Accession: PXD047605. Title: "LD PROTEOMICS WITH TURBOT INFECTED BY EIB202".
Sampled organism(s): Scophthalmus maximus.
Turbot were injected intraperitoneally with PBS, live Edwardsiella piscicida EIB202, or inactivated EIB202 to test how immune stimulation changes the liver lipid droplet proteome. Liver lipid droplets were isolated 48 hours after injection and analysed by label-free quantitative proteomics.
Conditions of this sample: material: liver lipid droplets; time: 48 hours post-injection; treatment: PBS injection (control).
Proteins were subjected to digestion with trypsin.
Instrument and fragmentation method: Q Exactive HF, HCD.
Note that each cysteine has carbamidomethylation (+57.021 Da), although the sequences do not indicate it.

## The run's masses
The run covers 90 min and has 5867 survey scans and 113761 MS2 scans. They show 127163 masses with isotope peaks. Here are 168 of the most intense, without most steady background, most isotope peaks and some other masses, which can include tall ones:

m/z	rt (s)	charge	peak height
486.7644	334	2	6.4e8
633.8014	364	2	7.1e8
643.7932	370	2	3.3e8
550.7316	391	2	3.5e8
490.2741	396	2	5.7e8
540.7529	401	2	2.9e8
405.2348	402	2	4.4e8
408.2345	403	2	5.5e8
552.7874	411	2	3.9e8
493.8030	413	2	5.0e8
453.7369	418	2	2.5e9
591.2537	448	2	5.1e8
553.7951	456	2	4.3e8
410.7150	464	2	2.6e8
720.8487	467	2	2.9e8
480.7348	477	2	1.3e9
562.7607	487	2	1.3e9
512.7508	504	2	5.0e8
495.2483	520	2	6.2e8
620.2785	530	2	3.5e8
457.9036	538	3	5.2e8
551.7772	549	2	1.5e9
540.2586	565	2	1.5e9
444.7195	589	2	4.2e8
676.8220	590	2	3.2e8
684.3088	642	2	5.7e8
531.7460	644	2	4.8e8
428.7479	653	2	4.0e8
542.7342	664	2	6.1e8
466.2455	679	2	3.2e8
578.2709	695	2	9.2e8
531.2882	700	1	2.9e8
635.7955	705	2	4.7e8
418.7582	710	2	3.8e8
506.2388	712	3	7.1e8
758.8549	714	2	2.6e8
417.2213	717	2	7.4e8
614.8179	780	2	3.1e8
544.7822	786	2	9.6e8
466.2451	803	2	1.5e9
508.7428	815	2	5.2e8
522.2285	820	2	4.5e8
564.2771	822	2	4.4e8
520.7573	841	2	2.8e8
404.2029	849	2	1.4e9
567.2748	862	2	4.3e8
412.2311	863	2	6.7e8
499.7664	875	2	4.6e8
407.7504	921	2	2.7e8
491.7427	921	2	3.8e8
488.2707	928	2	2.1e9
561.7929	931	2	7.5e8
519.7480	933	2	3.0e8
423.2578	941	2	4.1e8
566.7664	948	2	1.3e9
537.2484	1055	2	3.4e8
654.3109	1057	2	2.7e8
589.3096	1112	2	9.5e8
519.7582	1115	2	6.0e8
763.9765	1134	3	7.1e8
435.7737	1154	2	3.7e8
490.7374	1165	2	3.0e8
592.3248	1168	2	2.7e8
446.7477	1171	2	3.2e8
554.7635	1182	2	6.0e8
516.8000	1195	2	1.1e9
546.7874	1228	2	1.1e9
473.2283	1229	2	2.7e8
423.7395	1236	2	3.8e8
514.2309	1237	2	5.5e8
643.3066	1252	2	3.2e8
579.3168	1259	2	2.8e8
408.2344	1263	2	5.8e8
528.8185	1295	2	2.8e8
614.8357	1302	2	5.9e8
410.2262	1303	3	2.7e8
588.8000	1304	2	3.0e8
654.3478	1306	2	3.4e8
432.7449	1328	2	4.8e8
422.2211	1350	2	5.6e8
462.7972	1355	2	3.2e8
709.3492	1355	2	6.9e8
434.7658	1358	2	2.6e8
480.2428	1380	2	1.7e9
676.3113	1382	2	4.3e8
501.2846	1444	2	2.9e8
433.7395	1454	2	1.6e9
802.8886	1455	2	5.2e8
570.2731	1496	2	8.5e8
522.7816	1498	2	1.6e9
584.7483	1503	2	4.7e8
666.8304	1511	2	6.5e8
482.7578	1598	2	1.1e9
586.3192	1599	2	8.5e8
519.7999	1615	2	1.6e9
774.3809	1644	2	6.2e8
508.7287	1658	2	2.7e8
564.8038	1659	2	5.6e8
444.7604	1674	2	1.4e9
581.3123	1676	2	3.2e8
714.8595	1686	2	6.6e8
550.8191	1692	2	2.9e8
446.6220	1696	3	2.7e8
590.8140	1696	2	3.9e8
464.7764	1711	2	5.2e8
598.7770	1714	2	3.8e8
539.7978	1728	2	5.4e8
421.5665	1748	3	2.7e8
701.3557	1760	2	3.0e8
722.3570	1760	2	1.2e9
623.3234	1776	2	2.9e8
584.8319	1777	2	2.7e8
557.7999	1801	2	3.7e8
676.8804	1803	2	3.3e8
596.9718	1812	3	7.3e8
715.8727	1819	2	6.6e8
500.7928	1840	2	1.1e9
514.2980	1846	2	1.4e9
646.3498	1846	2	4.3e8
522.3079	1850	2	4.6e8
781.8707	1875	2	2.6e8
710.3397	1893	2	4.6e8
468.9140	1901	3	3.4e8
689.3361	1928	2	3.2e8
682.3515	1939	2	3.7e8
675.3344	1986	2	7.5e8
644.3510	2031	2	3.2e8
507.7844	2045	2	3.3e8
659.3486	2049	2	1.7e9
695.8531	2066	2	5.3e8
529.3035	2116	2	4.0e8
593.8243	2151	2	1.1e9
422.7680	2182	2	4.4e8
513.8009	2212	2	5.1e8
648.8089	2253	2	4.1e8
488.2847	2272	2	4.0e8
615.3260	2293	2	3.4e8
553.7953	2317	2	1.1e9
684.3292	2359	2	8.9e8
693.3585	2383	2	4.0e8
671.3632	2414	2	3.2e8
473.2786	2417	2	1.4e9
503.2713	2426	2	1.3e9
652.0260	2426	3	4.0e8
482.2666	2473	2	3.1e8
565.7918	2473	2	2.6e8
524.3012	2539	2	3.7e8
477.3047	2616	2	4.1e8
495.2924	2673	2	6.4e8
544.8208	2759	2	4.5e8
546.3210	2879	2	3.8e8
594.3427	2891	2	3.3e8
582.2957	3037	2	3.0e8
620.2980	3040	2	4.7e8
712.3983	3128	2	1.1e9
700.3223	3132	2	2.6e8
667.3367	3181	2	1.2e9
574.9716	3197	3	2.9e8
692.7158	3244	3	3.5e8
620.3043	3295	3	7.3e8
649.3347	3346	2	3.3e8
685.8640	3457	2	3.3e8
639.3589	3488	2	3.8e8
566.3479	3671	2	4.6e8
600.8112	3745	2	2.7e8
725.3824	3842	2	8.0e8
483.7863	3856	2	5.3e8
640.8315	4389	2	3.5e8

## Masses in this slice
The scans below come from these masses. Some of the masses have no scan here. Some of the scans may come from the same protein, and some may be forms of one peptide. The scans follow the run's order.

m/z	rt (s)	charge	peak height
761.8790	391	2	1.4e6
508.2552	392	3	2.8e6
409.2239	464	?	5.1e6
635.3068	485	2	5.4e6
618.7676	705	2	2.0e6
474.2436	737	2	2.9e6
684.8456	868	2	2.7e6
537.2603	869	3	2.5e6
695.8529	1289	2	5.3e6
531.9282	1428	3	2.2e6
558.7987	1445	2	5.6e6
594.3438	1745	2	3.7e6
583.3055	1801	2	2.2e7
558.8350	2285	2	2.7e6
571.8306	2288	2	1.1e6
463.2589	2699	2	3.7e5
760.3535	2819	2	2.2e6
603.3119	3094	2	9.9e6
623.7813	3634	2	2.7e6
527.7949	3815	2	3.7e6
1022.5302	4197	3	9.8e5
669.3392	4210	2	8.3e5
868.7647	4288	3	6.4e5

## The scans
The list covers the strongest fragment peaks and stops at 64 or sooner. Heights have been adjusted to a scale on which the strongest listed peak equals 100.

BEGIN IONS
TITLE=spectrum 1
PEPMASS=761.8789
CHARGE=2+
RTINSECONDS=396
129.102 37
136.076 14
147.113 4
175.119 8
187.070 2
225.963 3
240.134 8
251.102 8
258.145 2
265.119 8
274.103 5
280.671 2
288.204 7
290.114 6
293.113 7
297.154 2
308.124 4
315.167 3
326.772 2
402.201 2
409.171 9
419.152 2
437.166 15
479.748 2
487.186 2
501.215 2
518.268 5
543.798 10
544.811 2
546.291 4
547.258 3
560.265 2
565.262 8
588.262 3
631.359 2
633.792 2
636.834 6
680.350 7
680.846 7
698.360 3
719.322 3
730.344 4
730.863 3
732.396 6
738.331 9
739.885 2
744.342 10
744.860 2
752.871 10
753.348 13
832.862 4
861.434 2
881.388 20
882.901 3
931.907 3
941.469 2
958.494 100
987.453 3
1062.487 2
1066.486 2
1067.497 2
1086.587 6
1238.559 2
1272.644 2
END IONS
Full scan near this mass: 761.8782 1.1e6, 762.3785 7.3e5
What each peak is: imm Y 136.076, y1 175.119, GE internal 187.070, EK-H2O internal 240.134, b2 251.102, EK internal 258.145, SGE internal 274.103, b3-H2O 290.114, GEK-H2O internal 297.154, b3 308.124, GEK internal 315.167, SGEK internal 402.201, a4 409.171, b4-H2O 419.152, b4 437.166, y9^2 479.748, y5 518.268, y10^2 543.798, b5-H2O 547.258, b5 565.262, y6 631.359, y12^2 636.834, y13^2 680.350, y13^2 iso1 680.846, y7 732.396, precursor-H2O^2 752.871, y8 861.434, y9-NH3 941.469, y9 958.494, y10 1086.587, y12 1272.644
Leading candidate: YSGEKPETLGANTR - almost certain, 99%

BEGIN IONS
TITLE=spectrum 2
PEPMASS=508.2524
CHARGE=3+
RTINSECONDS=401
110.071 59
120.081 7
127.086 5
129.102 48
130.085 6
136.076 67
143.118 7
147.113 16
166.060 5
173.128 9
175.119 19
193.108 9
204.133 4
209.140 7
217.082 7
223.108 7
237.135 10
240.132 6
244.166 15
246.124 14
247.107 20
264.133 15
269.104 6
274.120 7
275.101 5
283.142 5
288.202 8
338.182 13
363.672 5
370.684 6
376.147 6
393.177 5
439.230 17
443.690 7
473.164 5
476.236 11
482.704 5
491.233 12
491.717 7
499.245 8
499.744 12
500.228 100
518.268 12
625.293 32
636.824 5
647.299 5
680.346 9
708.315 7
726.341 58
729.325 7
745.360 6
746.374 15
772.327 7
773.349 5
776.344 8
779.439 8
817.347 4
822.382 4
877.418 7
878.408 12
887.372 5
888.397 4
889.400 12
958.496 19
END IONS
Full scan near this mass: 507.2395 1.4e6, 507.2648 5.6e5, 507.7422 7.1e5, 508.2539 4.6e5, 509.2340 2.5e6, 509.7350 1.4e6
The same neutral mass as scan 1, in a different charge state and at about the same time. The peaks in common include that scan's y1, y5, y9 and y13^2.
What each peak is: imm Y 136.076, y1 175.119, a2 223.108, y5 518.268, y13^2 680.346, b7-H2O 773.349, y9 958.496
Leading candidate: YSGEKPETLGANTR - highly likely, 90%
Another precursor seems to contribute: QYTDATYR, 2+, precursor 509.24. Ions: y2 338.182, b3 393.177, y3 439.230, y5 625.293, y6 726.341, y7 889.400

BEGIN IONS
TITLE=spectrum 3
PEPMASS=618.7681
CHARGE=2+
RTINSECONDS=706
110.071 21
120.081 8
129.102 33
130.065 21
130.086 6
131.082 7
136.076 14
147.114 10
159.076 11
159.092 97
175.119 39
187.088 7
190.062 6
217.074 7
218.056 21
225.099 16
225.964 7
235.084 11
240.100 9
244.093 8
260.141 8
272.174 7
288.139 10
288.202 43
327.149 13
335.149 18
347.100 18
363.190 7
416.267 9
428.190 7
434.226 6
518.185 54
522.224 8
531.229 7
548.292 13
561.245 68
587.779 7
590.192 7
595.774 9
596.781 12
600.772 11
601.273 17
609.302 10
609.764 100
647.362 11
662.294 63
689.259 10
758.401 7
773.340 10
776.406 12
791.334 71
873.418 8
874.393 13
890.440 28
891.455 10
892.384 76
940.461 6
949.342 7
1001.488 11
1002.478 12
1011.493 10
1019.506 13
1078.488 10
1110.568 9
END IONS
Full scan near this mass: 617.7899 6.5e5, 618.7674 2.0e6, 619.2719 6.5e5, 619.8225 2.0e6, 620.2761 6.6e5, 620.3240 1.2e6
What each peak is: a2 131.082, b2 159.076, imm W 159.092, y1 175.119, b3-H2O 327.149, y2 335.149, b4-H2O 428.190, y4 561.245, precursor-H2O^2 609.764, y5 662.294, b7 773.340, y6 791.334, y7 892.384
Leading candidate: GTWTETPECR - almost certain, 99%

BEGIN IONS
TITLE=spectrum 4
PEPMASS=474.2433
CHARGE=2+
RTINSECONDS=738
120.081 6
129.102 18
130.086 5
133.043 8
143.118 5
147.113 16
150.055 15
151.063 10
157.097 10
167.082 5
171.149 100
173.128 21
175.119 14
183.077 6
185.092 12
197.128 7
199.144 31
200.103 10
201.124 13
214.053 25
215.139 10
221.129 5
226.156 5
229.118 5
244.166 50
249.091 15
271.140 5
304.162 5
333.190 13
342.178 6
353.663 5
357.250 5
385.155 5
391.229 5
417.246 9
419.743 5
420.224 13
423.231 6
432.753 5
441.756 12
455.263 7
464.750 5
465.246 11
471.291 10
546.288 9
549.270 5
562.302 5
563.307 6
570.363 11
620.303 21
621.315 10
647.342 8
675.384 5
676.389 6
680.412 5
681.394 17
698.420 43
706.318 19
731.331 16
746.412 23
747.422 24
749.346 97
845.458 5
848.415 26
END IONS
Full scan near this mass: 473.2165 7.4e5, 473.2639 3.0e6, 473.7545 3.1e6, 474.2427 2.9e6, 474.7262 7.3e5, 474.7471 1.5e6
What each peak is: y1-H2O 129.102, y1-NH3 130.086, y1 147.113, a2 171.149, b2 199.144, y2 333.190, y3 420.224, y4 549.270, y5 620.303, y6-H2O 731.331, y6 749.346, y7 848.415
Leading candidate: VVEAESWK - almost certain, 99%

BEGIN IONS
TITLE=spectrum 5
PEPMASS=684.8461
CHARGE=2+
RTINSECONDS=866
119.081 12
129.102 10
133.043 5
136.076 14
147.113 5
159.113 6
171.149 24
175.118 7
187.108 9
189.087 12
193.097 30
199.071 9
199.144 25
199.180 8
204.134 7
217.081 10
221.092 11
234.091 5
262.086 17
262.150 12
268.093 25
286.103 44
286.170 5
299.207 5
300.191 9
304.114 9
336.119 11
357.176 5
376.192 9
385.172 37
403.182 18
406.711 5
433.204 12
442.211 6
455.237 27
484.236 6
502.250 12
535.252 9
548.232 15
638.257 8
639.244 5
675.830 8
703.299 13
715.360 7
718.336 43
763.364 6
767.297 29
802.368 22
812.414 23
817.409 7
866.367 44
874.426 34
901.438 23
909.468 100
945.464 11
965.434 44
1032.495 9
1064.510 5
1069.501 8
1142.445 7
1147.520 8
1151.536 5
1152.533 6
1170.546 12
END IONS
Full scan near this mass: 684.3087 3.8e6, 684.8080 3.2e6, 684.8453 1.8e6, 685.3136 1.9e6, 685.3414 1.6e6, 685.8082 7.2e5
What each peak is: y1-H2O 129.102, imm C(cam) 133.043, y1 147.113, a2 171.149, b2 199.144, b3 300.191, ENI internal 357.176, y7^2 406.711, b4-H2O 442.211, y8^2 455.237, y9^2 535.252, y6 715.360, y7 812.414, y8 909.468, y9 1069.501, y10-H2O 1152.533, y10 1170.546
Leading candidate: VVTCPPPENIDK - almost certain, 99%
Another precursor seems to contribute: DTSVVVEM[Oxidation]DNSR, 2+, precursor 684.31. Ions: y1 175.118, b2 217.081, y2 262.150, b3 304.114, y3 376.192, b4 403.182, b5 502.250, y5 638.257, y6 767.297, y7 866.367, y8 965.434, y9 1064.510, y10 1151.536

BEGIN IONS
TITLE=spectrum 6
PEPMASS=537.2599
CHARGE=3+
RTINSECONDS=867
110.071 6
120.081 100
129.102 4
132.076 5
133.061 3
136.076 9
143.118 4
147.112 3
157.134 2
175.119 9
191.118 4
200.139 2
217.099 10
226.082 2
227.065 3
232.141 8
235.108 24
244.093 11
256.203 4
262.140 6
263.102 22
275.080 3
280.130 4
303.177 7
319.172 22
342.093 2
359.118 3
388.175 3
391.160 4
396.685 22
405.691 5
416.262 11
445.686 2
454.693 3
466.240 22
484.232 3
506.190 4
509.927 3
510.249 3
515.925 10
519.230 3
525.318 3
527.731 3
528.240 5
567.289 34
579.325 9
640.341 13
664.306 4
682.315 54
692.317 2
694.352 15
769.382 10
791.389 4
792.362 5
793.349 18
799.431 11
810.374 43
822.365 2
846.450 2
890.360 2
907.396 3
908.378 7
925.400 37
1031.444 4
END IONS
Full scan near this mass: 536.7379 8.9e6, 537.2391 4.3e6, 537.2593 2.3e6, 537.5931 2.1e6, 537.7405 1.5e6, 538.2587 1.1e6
What each peak is: imm Y 136.076, y1 175.119, y2 303.177, y3 416.262, precursor-CH4SO^3 515.925, b5 525.318, y4 579.325, b6 640.341, y5 694.352, b7 769.382, b9 1031.444
Leading candidate: RPLSADEM[Oxidation]DYIQR - highly likely, 90%
Another precursor seems to contribute: FDQDTFSGR, 2+, precursor 536.74. Ions: y2 232.141, b2 263.102, y3 319.172, b3 391.160, y4 466.240, b4 506.190, y5 567.289, y6 682.315, y7 810.374, y8 925.400

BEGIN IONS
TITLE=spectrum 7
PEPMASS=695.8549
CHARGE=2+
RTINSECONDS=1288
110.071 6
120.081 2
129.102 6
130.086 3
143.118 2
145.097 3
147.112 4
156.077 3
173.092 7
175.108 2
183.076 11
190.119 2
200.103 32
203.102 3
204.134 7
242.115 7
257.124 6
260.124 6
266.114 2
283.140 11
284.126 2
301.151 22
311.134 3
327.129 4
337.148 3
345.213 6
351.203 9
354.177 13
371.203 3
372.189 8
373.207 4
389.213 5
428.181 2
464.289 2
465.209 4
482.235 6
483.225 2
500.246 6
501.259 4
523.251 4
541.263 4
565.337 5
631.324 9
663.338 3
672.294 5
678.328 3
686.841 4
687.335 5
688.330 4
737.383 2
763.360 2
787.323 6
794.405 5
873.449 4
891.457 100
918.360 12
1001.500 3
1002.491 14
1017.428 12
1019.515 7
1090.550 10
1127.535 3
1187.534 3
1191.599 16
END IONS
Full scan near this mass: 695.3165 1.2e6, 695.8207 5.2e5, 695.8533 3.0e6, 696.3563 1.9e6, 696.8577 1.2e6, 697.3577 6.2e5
What each peak is: imm F 120.081, y1-H2O 129.102, y1-NH3 130.086, TA-CO internal 145.097, y1 147.112, TA internal 173.092, b2-NH3 183.076, b2 200.103, y2 204.134, b3-H2O 283.140, b3-NH3 284.126, b3 301.151, PGGD internal 327.129, y3 351.203, b4-H2O 354.177, b4 372.189, PGGDT internal 428.181, y4 464.289, b5-H2O 482.235, b5 500.246, y10-H2O^2 501.259, PGGDTI internal 541.263, y5 565.337, y6-NH3 663.338, precursor-H2O^2 686.841, precursor-NH3^2 687.335, y7 737.383, y8 794.405, y9-H2O 873.449, y9 891.457, y10-H2O 1001.500, y10-NH3 1002.491, y10 1019.515, y11 1090.550, y12 1191.599
Leading candidate: AQTAQPGGDTIFGK - almost certain, 99%

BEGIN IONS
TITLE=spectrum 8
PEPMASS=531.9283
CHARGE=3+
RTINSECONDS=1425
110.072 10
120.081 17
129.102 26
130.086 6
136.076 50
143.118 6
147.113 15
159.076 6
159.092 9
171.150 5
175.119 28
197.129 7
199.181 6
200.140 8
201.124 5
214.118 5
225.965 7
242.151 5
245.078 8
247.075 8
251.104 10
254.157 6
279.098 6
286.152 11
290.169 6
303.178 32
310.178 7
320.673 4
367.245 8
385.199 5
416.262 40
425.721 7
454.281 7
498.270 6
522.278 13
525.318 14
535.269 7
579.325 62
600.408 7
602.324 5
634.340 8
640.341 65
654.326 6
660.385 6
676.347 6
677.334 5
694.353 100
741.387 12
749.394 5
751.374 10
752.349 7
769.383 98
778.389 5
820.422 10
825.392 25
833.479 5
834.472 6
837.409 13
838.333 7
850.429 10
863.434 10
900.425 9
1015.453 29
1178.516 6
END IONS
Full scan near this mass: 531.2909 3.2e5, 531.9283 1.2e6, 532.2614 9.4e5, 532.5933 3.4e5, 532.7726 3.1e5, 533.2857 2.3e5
Compared with scan 6, the neutral mass is about 15.99 Da lighter. Shared peaks include that scan's b5, b6, b7, y1, y2, y3, y4 and y5. Moved by the same mass: that scan's b9 to 1015.453.
What each peak is: imm Y 136.076, SA internal 159.076, y1 175.119, LS internal 201.124, IQ internal 242.151, DE internal 245.078, MD internal 247.075, DY-CO internal 251.104, DY internal 279.098, y2-NH3 286.152, y4^2 290.169, y2 303.178, b6^2 320.673, b3 367.245, b7^2 385.199, y3 416.262, b4 454.281, b5 525.318, y4 579.325, b6 640.341, y5-H2O 676.347, y5 694.353, a7 741.387, b7-H2O 751.374, b7 769.383, y6 825.392, b8 900.425, b9 1015.453, b10 1178.516
Leading candidate: RPLSADEMDYIQR - almost certain, 99%

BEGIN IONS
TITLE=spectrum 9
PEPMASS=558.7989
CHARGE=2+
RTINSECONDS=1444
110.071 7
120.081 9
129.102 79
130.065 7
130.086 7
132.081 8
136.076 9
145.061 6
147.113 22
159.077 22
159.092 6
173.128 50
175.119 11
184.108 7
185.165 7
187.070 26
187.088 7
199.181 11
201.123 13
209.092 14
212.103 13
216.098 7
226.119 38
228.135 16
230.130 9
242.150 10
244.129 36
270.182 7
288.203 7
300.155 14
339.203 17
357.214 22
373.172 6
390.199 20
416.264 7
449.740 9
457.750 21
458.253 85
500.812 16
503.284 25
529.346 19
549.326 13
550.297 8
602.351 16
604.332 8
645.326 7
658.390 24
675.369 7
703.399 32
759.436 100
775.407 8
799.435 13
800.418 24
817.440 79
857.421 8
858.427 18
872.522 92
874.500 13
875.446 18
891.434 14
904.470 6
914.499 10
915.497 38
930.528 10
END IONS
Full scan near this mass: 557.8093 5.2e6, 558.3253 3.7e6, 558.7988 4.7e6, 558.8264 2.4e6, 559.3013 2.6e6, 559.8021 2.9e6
What each peak is: y1-H2O 129.102, y1-NH3 130.086, y1 147.113, a2 159.077, b2 187.070, b3 300.155, y3-NH3 373.172, y3 390.199, y4 503.284, y5 602.351, y6 703.399, y7-H2O 799.435, y7-NH3 800.418, y7 817.440, y8 930.528
Leading candidate: DAINTVINEK - almost certain, 99%

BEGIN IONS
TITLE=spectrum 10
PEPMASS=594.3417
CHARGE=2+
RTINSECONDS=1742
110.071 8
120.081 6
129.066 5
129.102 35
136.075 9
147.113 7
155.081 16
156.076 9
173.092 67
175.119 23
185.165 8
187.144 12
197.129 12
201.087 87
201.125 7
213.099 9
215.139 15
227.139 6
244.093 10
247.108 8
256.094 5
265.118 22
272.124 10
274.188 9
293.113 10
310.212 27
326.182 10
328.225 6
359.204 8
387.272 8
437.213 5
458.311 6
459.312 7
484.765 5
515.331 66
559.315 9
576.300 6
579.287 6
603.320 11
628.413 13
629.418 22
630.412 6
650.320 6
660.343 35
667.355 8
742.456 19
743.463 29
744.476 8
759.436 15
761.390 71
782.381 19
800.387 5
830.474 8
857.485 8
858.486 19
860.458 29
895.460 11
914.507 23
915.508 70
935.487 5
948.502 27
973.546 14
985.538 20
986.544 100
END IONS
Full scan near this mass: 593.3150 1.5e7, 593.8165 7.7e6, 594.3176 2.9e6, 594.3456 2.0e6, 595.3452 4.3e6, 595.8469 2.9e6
What each peak is: y1 175.119, a2 187.144, b2-H2O 197.129, b2 215.139, b3-H2O 310.212, b3 328.225, y7 603.320, y8 660.343, y9 761.390, y10 860.458, y11 973.546
Leading candidate: LTLVTGGGSGIGR - almost certain, 99%
Another precursor seems to contribute: AEAGDNLGALVR, 2+, precursor 593.31. Ions: b2 201.087, b3 272.124, y2 274.188, y3 387.272, y4 458.311, y5 515.331, y6 628.413, y7 742.456, y8 857.485, y9 914.507, y10 985.538

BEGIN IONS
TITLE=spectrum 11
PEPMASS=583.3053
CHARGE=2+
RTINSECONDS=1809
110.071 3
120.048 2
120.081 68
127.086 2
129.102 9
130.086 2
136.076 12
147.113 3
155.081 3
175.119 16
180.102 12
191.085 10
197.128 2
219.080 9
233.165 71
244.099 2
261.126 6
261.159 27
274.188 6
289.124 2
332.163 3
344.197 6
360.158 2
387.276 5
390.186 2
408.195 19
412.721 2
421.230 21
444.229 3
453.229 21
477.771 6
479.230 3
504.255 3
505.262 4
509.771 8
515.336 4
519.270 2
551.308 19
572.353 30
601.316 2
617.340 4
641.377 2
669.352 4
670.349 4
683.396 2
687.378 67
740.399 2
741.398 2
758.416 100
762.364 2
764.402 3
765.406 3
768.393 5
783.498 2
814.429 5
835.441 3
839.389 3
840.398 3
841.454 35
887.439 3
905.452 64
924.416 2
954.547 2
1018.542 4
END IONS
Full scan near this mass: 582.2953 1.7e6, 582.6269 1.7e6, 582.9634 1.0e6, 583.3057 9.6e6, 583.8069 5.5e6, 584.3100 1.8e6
What each peak is: none made
Leading candidate: not identified
Several fragments fit a peptide of similar m/z: KFNNLFAAGNYSEAAK, 3+, precursor 582.30. Ions: y1 147.113, b4 504.255, y5 505.262, b5 617.340, b7 835.441, y8 839.389

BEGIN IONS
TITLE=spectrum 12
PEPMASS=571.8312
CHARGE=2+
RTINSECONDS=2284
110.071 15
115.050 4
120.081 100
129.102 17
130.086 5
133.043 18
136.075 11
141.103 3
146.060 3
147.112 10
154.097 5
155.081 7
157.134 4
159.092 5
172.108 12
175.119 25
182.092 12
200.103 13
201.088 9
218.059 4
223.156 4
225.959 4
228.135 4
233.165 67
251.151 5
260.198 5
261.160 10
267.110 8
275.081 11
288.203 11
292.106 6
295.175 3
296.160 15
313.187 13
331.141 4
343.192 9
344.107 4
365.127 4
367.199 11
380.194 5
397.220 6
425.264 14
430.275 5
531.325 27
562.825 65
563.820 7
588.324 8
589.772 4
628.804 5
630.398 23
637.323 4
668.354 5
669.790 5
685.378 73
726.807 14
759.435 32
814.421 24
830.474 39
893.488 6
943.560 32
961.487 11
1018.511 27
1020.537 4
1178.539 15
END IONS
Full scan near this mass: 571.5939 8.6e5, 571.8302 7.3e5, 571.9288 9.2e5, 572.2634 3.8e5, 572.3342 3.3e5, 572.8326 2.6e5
What each peak is: a2 172.108, y1 175.119, b2-H2O 182.092, b2 200.103, y2 288.203, b3-H2O 295.175, b3-NH3 296.160, b3 313.187, b4-NH3 367.199, y4 430.275, y5 531.325, precursor-H2O^2 562.825, y6 630.398, y7 759.435, y8 830.474, y9 943.560
Leading candidate: QALAEVTAALR - almost certain, 99%
Another precursor seems to contribute: FIGGCCGFEPYHIR, 3+, precursor 571.59. Ions: b2 261.160, y3 425.264, y4 588.324, y5 685.378, y6 814.421, y7 961.487, y8 1018.511, y9 1178.539

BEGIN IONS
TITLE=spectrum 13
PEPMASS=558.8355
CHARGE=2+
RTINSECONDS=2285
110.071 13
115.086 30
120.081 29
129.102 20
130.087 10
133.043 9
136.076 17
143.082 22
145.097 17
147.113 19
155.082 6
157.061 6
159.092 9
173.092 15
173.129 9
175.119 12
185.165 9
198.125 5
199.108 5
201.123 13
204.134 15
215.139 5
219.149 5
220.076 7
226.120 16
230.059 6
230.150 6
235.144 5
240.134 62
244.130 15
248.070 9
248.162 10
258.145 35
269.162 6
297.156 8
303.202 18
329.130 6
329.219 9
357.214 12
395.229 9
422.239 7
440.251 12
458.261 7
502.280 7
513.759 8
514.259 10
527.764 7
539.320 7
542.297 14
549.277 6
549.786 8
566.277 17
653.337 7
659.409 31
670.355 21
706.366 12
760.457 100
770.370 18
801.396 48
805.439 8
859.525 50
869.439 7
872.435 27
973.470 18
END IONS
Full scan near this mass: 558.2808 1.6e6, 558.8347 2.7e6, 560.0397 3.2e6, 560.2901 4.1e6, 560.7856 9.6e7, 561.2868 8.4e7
What each peak is: y1-H2O 129.102, y1-NH3 130.087, y1 147.113, y2 204.134, a3 230.150, b3-H2O 240.134, b3 258.145, y3 303.202, a4 329.219, b4 357.214, b5-H2O 440.251, b5 458.261, b6-H2O 539.320, y7 659.409, y8 760.457, y9 859.525
Leading candidate: GSIVTVGSIVGK - almost certain, 99%
Another precursor seems to contribute: AATAMQFFTK, 2+, precursor 558.28. Ions: b2 143.082, b3 244.130, y2 248.162, y3 395.229, y4 542.297, y5 670.355, y6 801.396, y7 872.435

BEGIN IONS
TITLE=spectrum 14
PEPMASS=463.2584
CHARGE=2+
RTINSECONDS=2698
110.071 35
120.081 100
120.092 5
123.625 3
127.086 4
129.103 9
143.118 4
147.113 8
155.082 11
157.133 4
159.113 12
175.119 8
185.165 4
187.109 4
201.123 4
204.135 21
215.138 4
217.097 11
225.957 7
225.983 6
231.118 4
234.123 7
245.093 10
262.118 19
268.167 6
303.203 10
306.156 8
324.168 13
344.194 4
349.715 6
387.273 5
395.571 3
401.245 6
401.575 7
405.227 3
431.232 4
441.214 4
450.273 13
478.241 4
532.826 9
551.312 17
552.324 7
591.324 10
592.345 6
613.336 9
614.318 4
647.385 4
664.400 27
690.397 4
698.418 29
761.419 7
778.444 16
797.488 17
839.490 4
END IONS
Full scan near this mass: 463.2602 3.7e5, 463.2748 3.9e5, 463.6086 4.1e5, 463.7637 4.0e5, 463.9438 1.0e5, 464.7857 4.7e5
What each peak is: imm F 120.081, y1-H2O 129.103, y1 147.113, y2-NH3 187.109, y2 204.135, LT internal 215.138, a2 234.123, b2-NH3 245.093, b2 262.118, y3 303.203, y4 450.273, y5 551.312, y6-NH3 647.385, y6 664.400, y7-NH3 761.419, y7 778.444
Leading candidate: FNLTFVGK - highly likely, 90%

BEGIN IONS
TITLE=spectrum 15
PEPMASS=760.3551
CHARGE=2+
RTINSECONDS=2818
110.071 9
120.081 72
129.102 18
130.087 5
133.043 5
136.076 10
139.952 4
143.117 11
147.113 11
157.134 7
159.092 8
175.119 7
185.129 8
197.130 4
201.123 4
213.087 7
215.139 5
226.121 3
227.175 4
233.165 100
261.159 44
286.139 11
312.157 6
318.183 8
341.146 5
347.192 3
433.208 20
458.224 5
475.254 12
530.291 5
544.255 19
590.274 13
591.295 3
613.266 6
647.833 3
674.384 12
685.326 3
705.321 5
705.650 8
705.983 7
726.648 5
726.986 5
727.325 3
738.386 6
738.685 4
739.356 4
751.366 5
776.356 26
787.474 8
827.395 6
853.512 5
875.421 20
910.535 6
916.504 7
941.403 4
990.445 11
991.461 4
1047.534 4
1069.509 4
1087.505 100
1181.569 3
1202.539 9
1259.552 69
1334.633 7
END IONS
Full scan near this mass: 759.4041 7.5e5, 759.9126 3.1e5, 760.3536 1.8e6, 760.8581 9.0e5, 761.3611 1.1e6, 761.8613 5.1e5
What each peak is: imm F 120.081, y1-H2O 129.102, y1-NH3 130.087, y1 147.113, imm W 159.092, DP internal 213.087, a2 233.165, b2 261.159, LGD internal 286.139, PDV internal 312.157, b3 318.183, y3 347.192, b4 433.208, y4-NH3 458.224, y4 475.254, y9^2 544.255, y5 590.274, y6 776.356, y7 875.421, y8 990.445, y9 1087.505, y10 1202.539, y11 1259.552
Leading candidate: FLGDPDVWDQAEK - almost certain, 99%

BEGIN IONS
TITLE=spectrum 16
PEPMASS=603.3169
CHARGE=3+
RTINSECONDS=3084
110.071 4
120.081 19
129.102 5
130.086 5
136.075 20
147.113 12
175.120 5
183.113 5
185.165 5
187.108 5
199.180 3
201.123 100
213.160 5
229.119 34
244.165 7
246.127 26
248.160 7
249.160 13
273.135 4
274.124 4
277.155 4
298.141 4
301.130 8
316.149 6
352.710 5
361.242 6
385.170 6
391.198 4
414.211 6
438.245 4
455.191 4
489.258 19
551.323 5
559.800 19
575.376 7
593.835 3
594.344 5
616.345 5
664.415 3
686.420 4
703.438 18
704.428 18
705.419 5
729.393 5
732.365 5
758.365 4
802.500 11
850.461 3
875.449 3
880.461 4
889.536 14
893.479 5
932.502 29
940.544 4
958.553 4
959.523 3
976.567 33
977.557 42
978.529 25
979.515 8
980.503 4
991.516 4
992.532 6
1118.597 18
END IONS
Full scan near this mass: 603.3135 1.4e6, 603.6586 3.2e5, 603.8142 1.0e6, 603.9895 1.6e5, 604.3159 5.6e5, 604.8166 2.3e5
What each peak is: imm H 110.071, y1-H2O 129.102, y1-NH3 130.086, imm Y 136.075, y1 147.113, y2 244.165, a2 249.160, b2 277.155, b3 391.198, y4 438.245, y5 551.323, y10^2 559.800, y11^2 616.345, y6 664.415, y8 893.479, y10 1118.597
Leading candidate: LYNWIPQNDLLGHPK - highly likely, 90%
Another precursor seems to contribute: DLSSVQTLLTK, 2+, precursor 602.84. Ions: b2 229.119, y2 248.160, b3 316.149, y3 361.242, y5 575.376, y6 703.438, y7 802.500, y8 889.536, y9 976.567

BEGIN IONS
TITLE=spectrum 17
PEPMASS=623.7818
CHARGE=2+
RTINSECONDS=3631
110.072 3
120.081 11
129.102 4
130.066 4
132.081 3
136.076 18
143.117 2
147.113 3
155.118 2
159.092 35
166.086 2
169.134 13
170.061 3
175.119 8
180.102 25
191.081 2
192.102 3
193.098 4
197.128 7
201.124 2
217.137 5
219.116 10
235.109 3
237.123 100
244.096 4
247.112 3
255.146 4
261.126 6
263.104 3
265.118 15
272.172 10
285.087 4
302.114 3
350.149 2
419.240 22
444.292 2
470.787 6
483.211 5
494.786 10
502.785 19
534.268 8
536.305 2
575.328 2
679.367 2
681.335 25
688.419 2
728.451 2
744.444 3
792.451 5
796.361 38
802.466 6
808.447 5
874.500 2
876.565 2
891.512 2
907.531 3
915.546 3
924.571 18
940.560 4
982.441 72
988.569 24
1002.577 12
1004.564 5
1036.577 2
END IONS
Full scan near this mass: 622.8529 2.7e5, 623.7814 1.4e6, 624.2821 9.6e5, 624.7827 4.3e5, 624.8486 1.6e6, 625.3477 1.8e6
What each peak is: imm F 120.081, imm Y 136.076, imm W 159.092, y1 175.119, DF-CO internal 235.109, a2 237.123, y2-NH3 255.146, DF internal 263.104, b2 265.118, y2 272.172, WD internal 302.114, YW internal 350.149, y3 419.240, y7-NH3^2 483.211, y4 534.268, y5 681.335, y6 796.361, y7 982.441
Leading candidate: TYWDFDFPR - almost certain, 99%

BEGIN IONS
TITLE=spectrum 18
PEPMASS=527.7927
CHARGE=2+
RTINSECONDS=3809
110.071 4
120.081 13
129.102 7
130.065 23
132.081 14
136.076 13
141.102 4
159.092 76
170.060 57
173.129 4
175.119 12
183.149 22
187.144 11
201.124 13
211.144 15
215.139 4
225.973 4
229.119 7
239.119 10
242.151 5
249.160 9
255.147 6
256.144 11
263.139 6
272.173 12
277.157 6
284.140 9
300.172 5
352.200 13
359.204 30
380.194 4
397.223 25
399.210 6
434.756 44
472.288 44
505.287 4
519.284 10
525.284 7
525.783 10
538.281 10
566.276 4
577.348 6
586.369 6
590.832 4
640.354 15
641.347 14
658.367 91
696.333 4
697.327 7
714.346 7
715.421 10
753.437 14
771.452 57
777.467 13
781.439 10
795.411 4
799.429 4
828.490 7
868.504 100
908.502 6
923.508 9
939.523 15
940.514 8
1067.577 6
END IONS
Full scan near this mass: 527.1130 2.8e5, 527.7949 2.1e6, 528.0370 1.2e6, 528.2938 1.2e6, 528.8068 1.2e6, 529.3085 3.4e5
What each peak is: imm W 159.092, LS-CO internal 173.129, y1 175.119, PL-CO internal 183.149, LS internal 201.124, PL internal 211.144, y2-NH3 255.147, a2 256.144, y2 272.173, b2 284.140, LW internal 300.172, y3 359.204, b3 397.223, y7^2 434.756, y4 472.288, precursor-NH3^2 519.284, y5-H2O 640.354, y5-NH3 641.347, y5 658.367, y6-H2O 753.437, y6 771.452, y7 868.504
Leading candidate: WPLWLSPR - highly likely, 90%

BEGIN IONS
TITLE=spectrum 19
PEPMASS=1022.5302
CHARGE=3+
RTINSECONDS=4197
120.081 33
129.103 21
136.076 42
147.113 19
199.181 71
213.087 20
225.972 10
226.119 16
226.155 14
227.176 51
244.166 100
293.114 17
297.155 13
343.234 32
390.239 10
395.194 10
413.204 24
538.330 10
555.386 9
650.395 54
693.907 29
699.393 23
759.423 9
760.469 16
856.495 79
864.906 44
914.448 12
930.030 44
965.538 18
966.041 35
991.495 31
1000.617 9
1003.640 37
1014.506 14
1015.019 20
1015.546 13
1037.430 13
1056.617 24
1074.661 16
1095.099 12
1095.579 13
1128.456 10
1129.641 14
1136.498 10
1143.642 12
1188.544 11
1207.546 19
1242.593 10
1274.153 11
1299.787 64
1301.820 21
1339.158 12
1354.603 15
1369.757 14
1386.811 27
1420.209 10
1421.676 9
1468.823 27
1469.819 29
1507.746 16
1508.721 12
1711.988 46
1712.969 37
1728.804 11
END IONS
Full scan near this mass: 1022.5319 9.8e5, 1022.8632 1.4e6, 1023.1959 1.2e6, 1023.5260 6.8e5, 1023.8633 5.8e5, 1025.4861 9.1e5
What each peak is: imm F 120.081, y1-H2O 129.103, imm Y 136.076, y1 147.113, a2 199.181, PD internal 213.087, PQ internal 226.119, y2-H2O 226.155, b2 227.176, y2 244.166, YE internal 293.114, PQA internal 297.155, y3 343.234, b3 390.239, PDIS internal 413.204, y5 555.386, y12^2 650.395, y13^2 693.907, y16^2 856.495, y17^2 930.030, y18^2 965.538, y18^2 iso1 966.041, y9 1003.640, b8 1037.430, y10 1074.661, y20^2 1095.099, b9 1136.498, b10 1207.546, y23^2 1274.153, y12 1299.787, b11 1354.603, y13 1386.811, y25^2 1420.209, y16 1711.988
Leading candidate: LIYEDDQCVAFPDISPQAPTHILVVPK - almost certain, 99%

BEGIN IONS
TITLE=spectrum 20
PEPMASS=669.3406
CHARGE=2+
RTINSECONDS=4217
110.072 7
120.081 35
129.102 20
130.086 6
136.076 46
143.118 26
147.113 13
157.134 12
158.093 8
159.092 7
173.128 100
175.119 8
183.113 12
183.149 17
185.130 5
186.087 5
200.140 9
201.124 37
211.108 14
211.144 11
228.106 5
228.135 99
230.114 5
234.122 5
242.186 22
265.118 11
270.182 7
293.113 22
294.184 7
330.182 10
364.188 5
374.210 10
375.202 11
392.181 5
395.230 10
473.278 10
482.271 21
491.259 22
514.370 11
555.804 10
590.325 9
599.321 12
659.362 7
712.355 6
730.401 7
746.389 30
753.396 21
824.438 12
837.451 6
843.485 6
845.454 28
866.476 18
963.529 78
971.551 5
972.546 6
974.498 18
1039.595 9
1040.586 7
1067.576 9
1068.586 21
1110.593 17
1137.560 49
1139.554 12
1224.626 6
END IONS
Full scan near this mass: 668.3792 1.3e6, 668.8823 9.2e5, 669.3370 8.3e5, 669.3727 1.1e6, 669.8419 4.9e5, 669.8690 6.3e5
What each peak is: imm F 120.081, y1-H2O 129.102, y1-NH3 130.086, imm Y 136.076, y1 147.113, a2 173.128, b2-H2O 183.113, b2 201.124, y2 294.184, b3 364.188, VYE internal 392.181, y3 395.230, y5 599.321, y6 746.389, y7 845.454, y8 974.498, y9 1137.560
Leading candidate: TVYEVFGFTFK - almost certain, 99%

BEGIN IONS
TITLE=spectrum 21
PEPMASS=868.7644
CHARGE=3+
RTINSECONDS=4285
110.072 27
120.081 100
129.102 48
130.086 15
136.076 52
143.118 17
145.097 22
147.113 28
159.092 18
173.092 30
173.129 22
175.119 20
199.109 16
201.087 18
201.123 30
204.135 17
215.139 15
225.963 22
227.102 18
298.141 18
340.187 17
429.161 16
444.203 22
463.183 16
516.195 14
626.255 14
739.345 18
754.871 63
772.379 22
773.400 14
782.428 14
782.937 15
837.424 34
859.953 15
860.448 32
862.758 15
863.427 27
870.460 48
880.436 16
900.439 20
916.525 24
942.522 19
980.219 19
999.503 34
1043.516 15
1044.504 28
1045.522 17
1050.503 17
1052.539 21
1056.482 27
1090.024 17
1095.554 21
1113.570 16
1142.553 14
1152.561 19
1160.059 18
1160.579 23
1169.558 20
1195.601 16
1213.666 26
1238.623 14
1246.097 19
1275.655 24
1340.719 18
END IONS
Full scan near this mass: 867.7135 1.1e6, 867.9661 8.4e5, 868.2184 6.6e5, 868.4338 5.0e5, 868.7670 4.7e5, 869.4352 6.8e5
What each peak is: none made
Leading candidate: unidentified

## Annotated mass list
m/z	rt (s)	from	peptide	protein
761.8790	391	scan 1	YSGEKPETLGANTR	UDP-glucuronosyltransferase (A0A2U9BU96)
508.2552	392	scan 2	YSGEKPETLGANTR	UDP-glucuronosyltransferase (A0A2U9BU96)
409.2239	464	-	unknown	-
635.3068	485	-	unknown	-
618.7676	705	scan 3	GTWTETPECR	Beta-2-glycoprotein 1 (A0A6A4SXV5)
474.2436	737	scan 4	VVEAESWK	tars1
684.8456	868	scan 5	VVTCPPPENIDK	Beta-2-glycoprotein 1 (A0A6A4SXV5)
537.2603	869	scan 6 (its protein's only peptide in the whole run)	RPLSADEM[Oxidation]DYIQR	kgd4 (rests on one peptide)
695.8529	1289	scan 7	AQTAQPGGDTIFGK	hint1
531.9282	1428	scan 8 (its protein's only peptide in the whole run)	RPLSADEMDYIQR	kgd4 (rests on one peptide)
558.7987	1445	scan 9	DAINTVINEK	UDP-glucuronosyltransferase (A0A2U9BU96)
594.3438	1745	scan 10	LTLVTGGGSGIGR	(3R)-3-hydroxyacyl-CoA dehydrogenase (A0A6A4RWC2)
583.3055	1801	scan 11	unknown	-
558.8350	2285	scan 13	GSIVTVGSIVGK	(3R)-3-hydroxyacyl-CoA dehydrogenase (A0A6A4RWC2)
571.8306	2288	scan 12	QALAEVTAALR	Putative stromal interaction molecule 1-like (A0A2U9B6R4)
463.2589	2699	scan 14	FNLTFVGK	a variant or close relative of tars1
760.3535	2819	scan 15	FLGDPDVWDQAEK	tars1
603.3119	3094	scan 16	LYNWIPQNDLLGHPK	UDP-glucuronosyltransferase (A0A2U9BU96)
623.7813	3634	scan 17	TYWDFDFPR	UDP-glucuronosyltransferase (A0A2U9BU96)
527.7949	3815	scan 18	WPLWLSPR	tars1
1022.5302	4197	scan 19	LIYEDDQCVAFPDISPQAPTHILVVPK	hint1
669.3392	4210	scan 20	TVYEVFGFTFK	tars1
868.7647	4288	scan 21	unknown	-

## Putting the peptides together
- Scans 1, 2, 9, 16 and 17: 4 peptides of UDP-glucuronosyltransferase (SMAX5B_010369, A0A2U9BU96). These scans cover residues 261-269, 340-368 and 428-437 of its 530 residues.
- Scans 3 and 5: 2 peptides of Beta-2-glycoprotein 1 (F2P81_010469, A0A6A4SXV5). These scans cover residues 442-463 of its 532 residues.
- Scans 4, 14, 15, 18 and 20: 5 peptides of threonine--tRNA ligase (tars1, A0A8D3D9I6) or of its close relatives.
- Scans 7 and 19: 2 peptides of HIT domain-containing protein (hint1, A0A6A4S4E0). These scans cover residues 8-21 and 31-57 of its 126 residues.
- Scans 10 and 13: 2 peptides of (3R)-3-hydroxyacyl-CoA dehydrogenase (F2P81_023020, A0A6A4RWC2). These scans cover residues 11-23 and 143-154 of its 299 residues.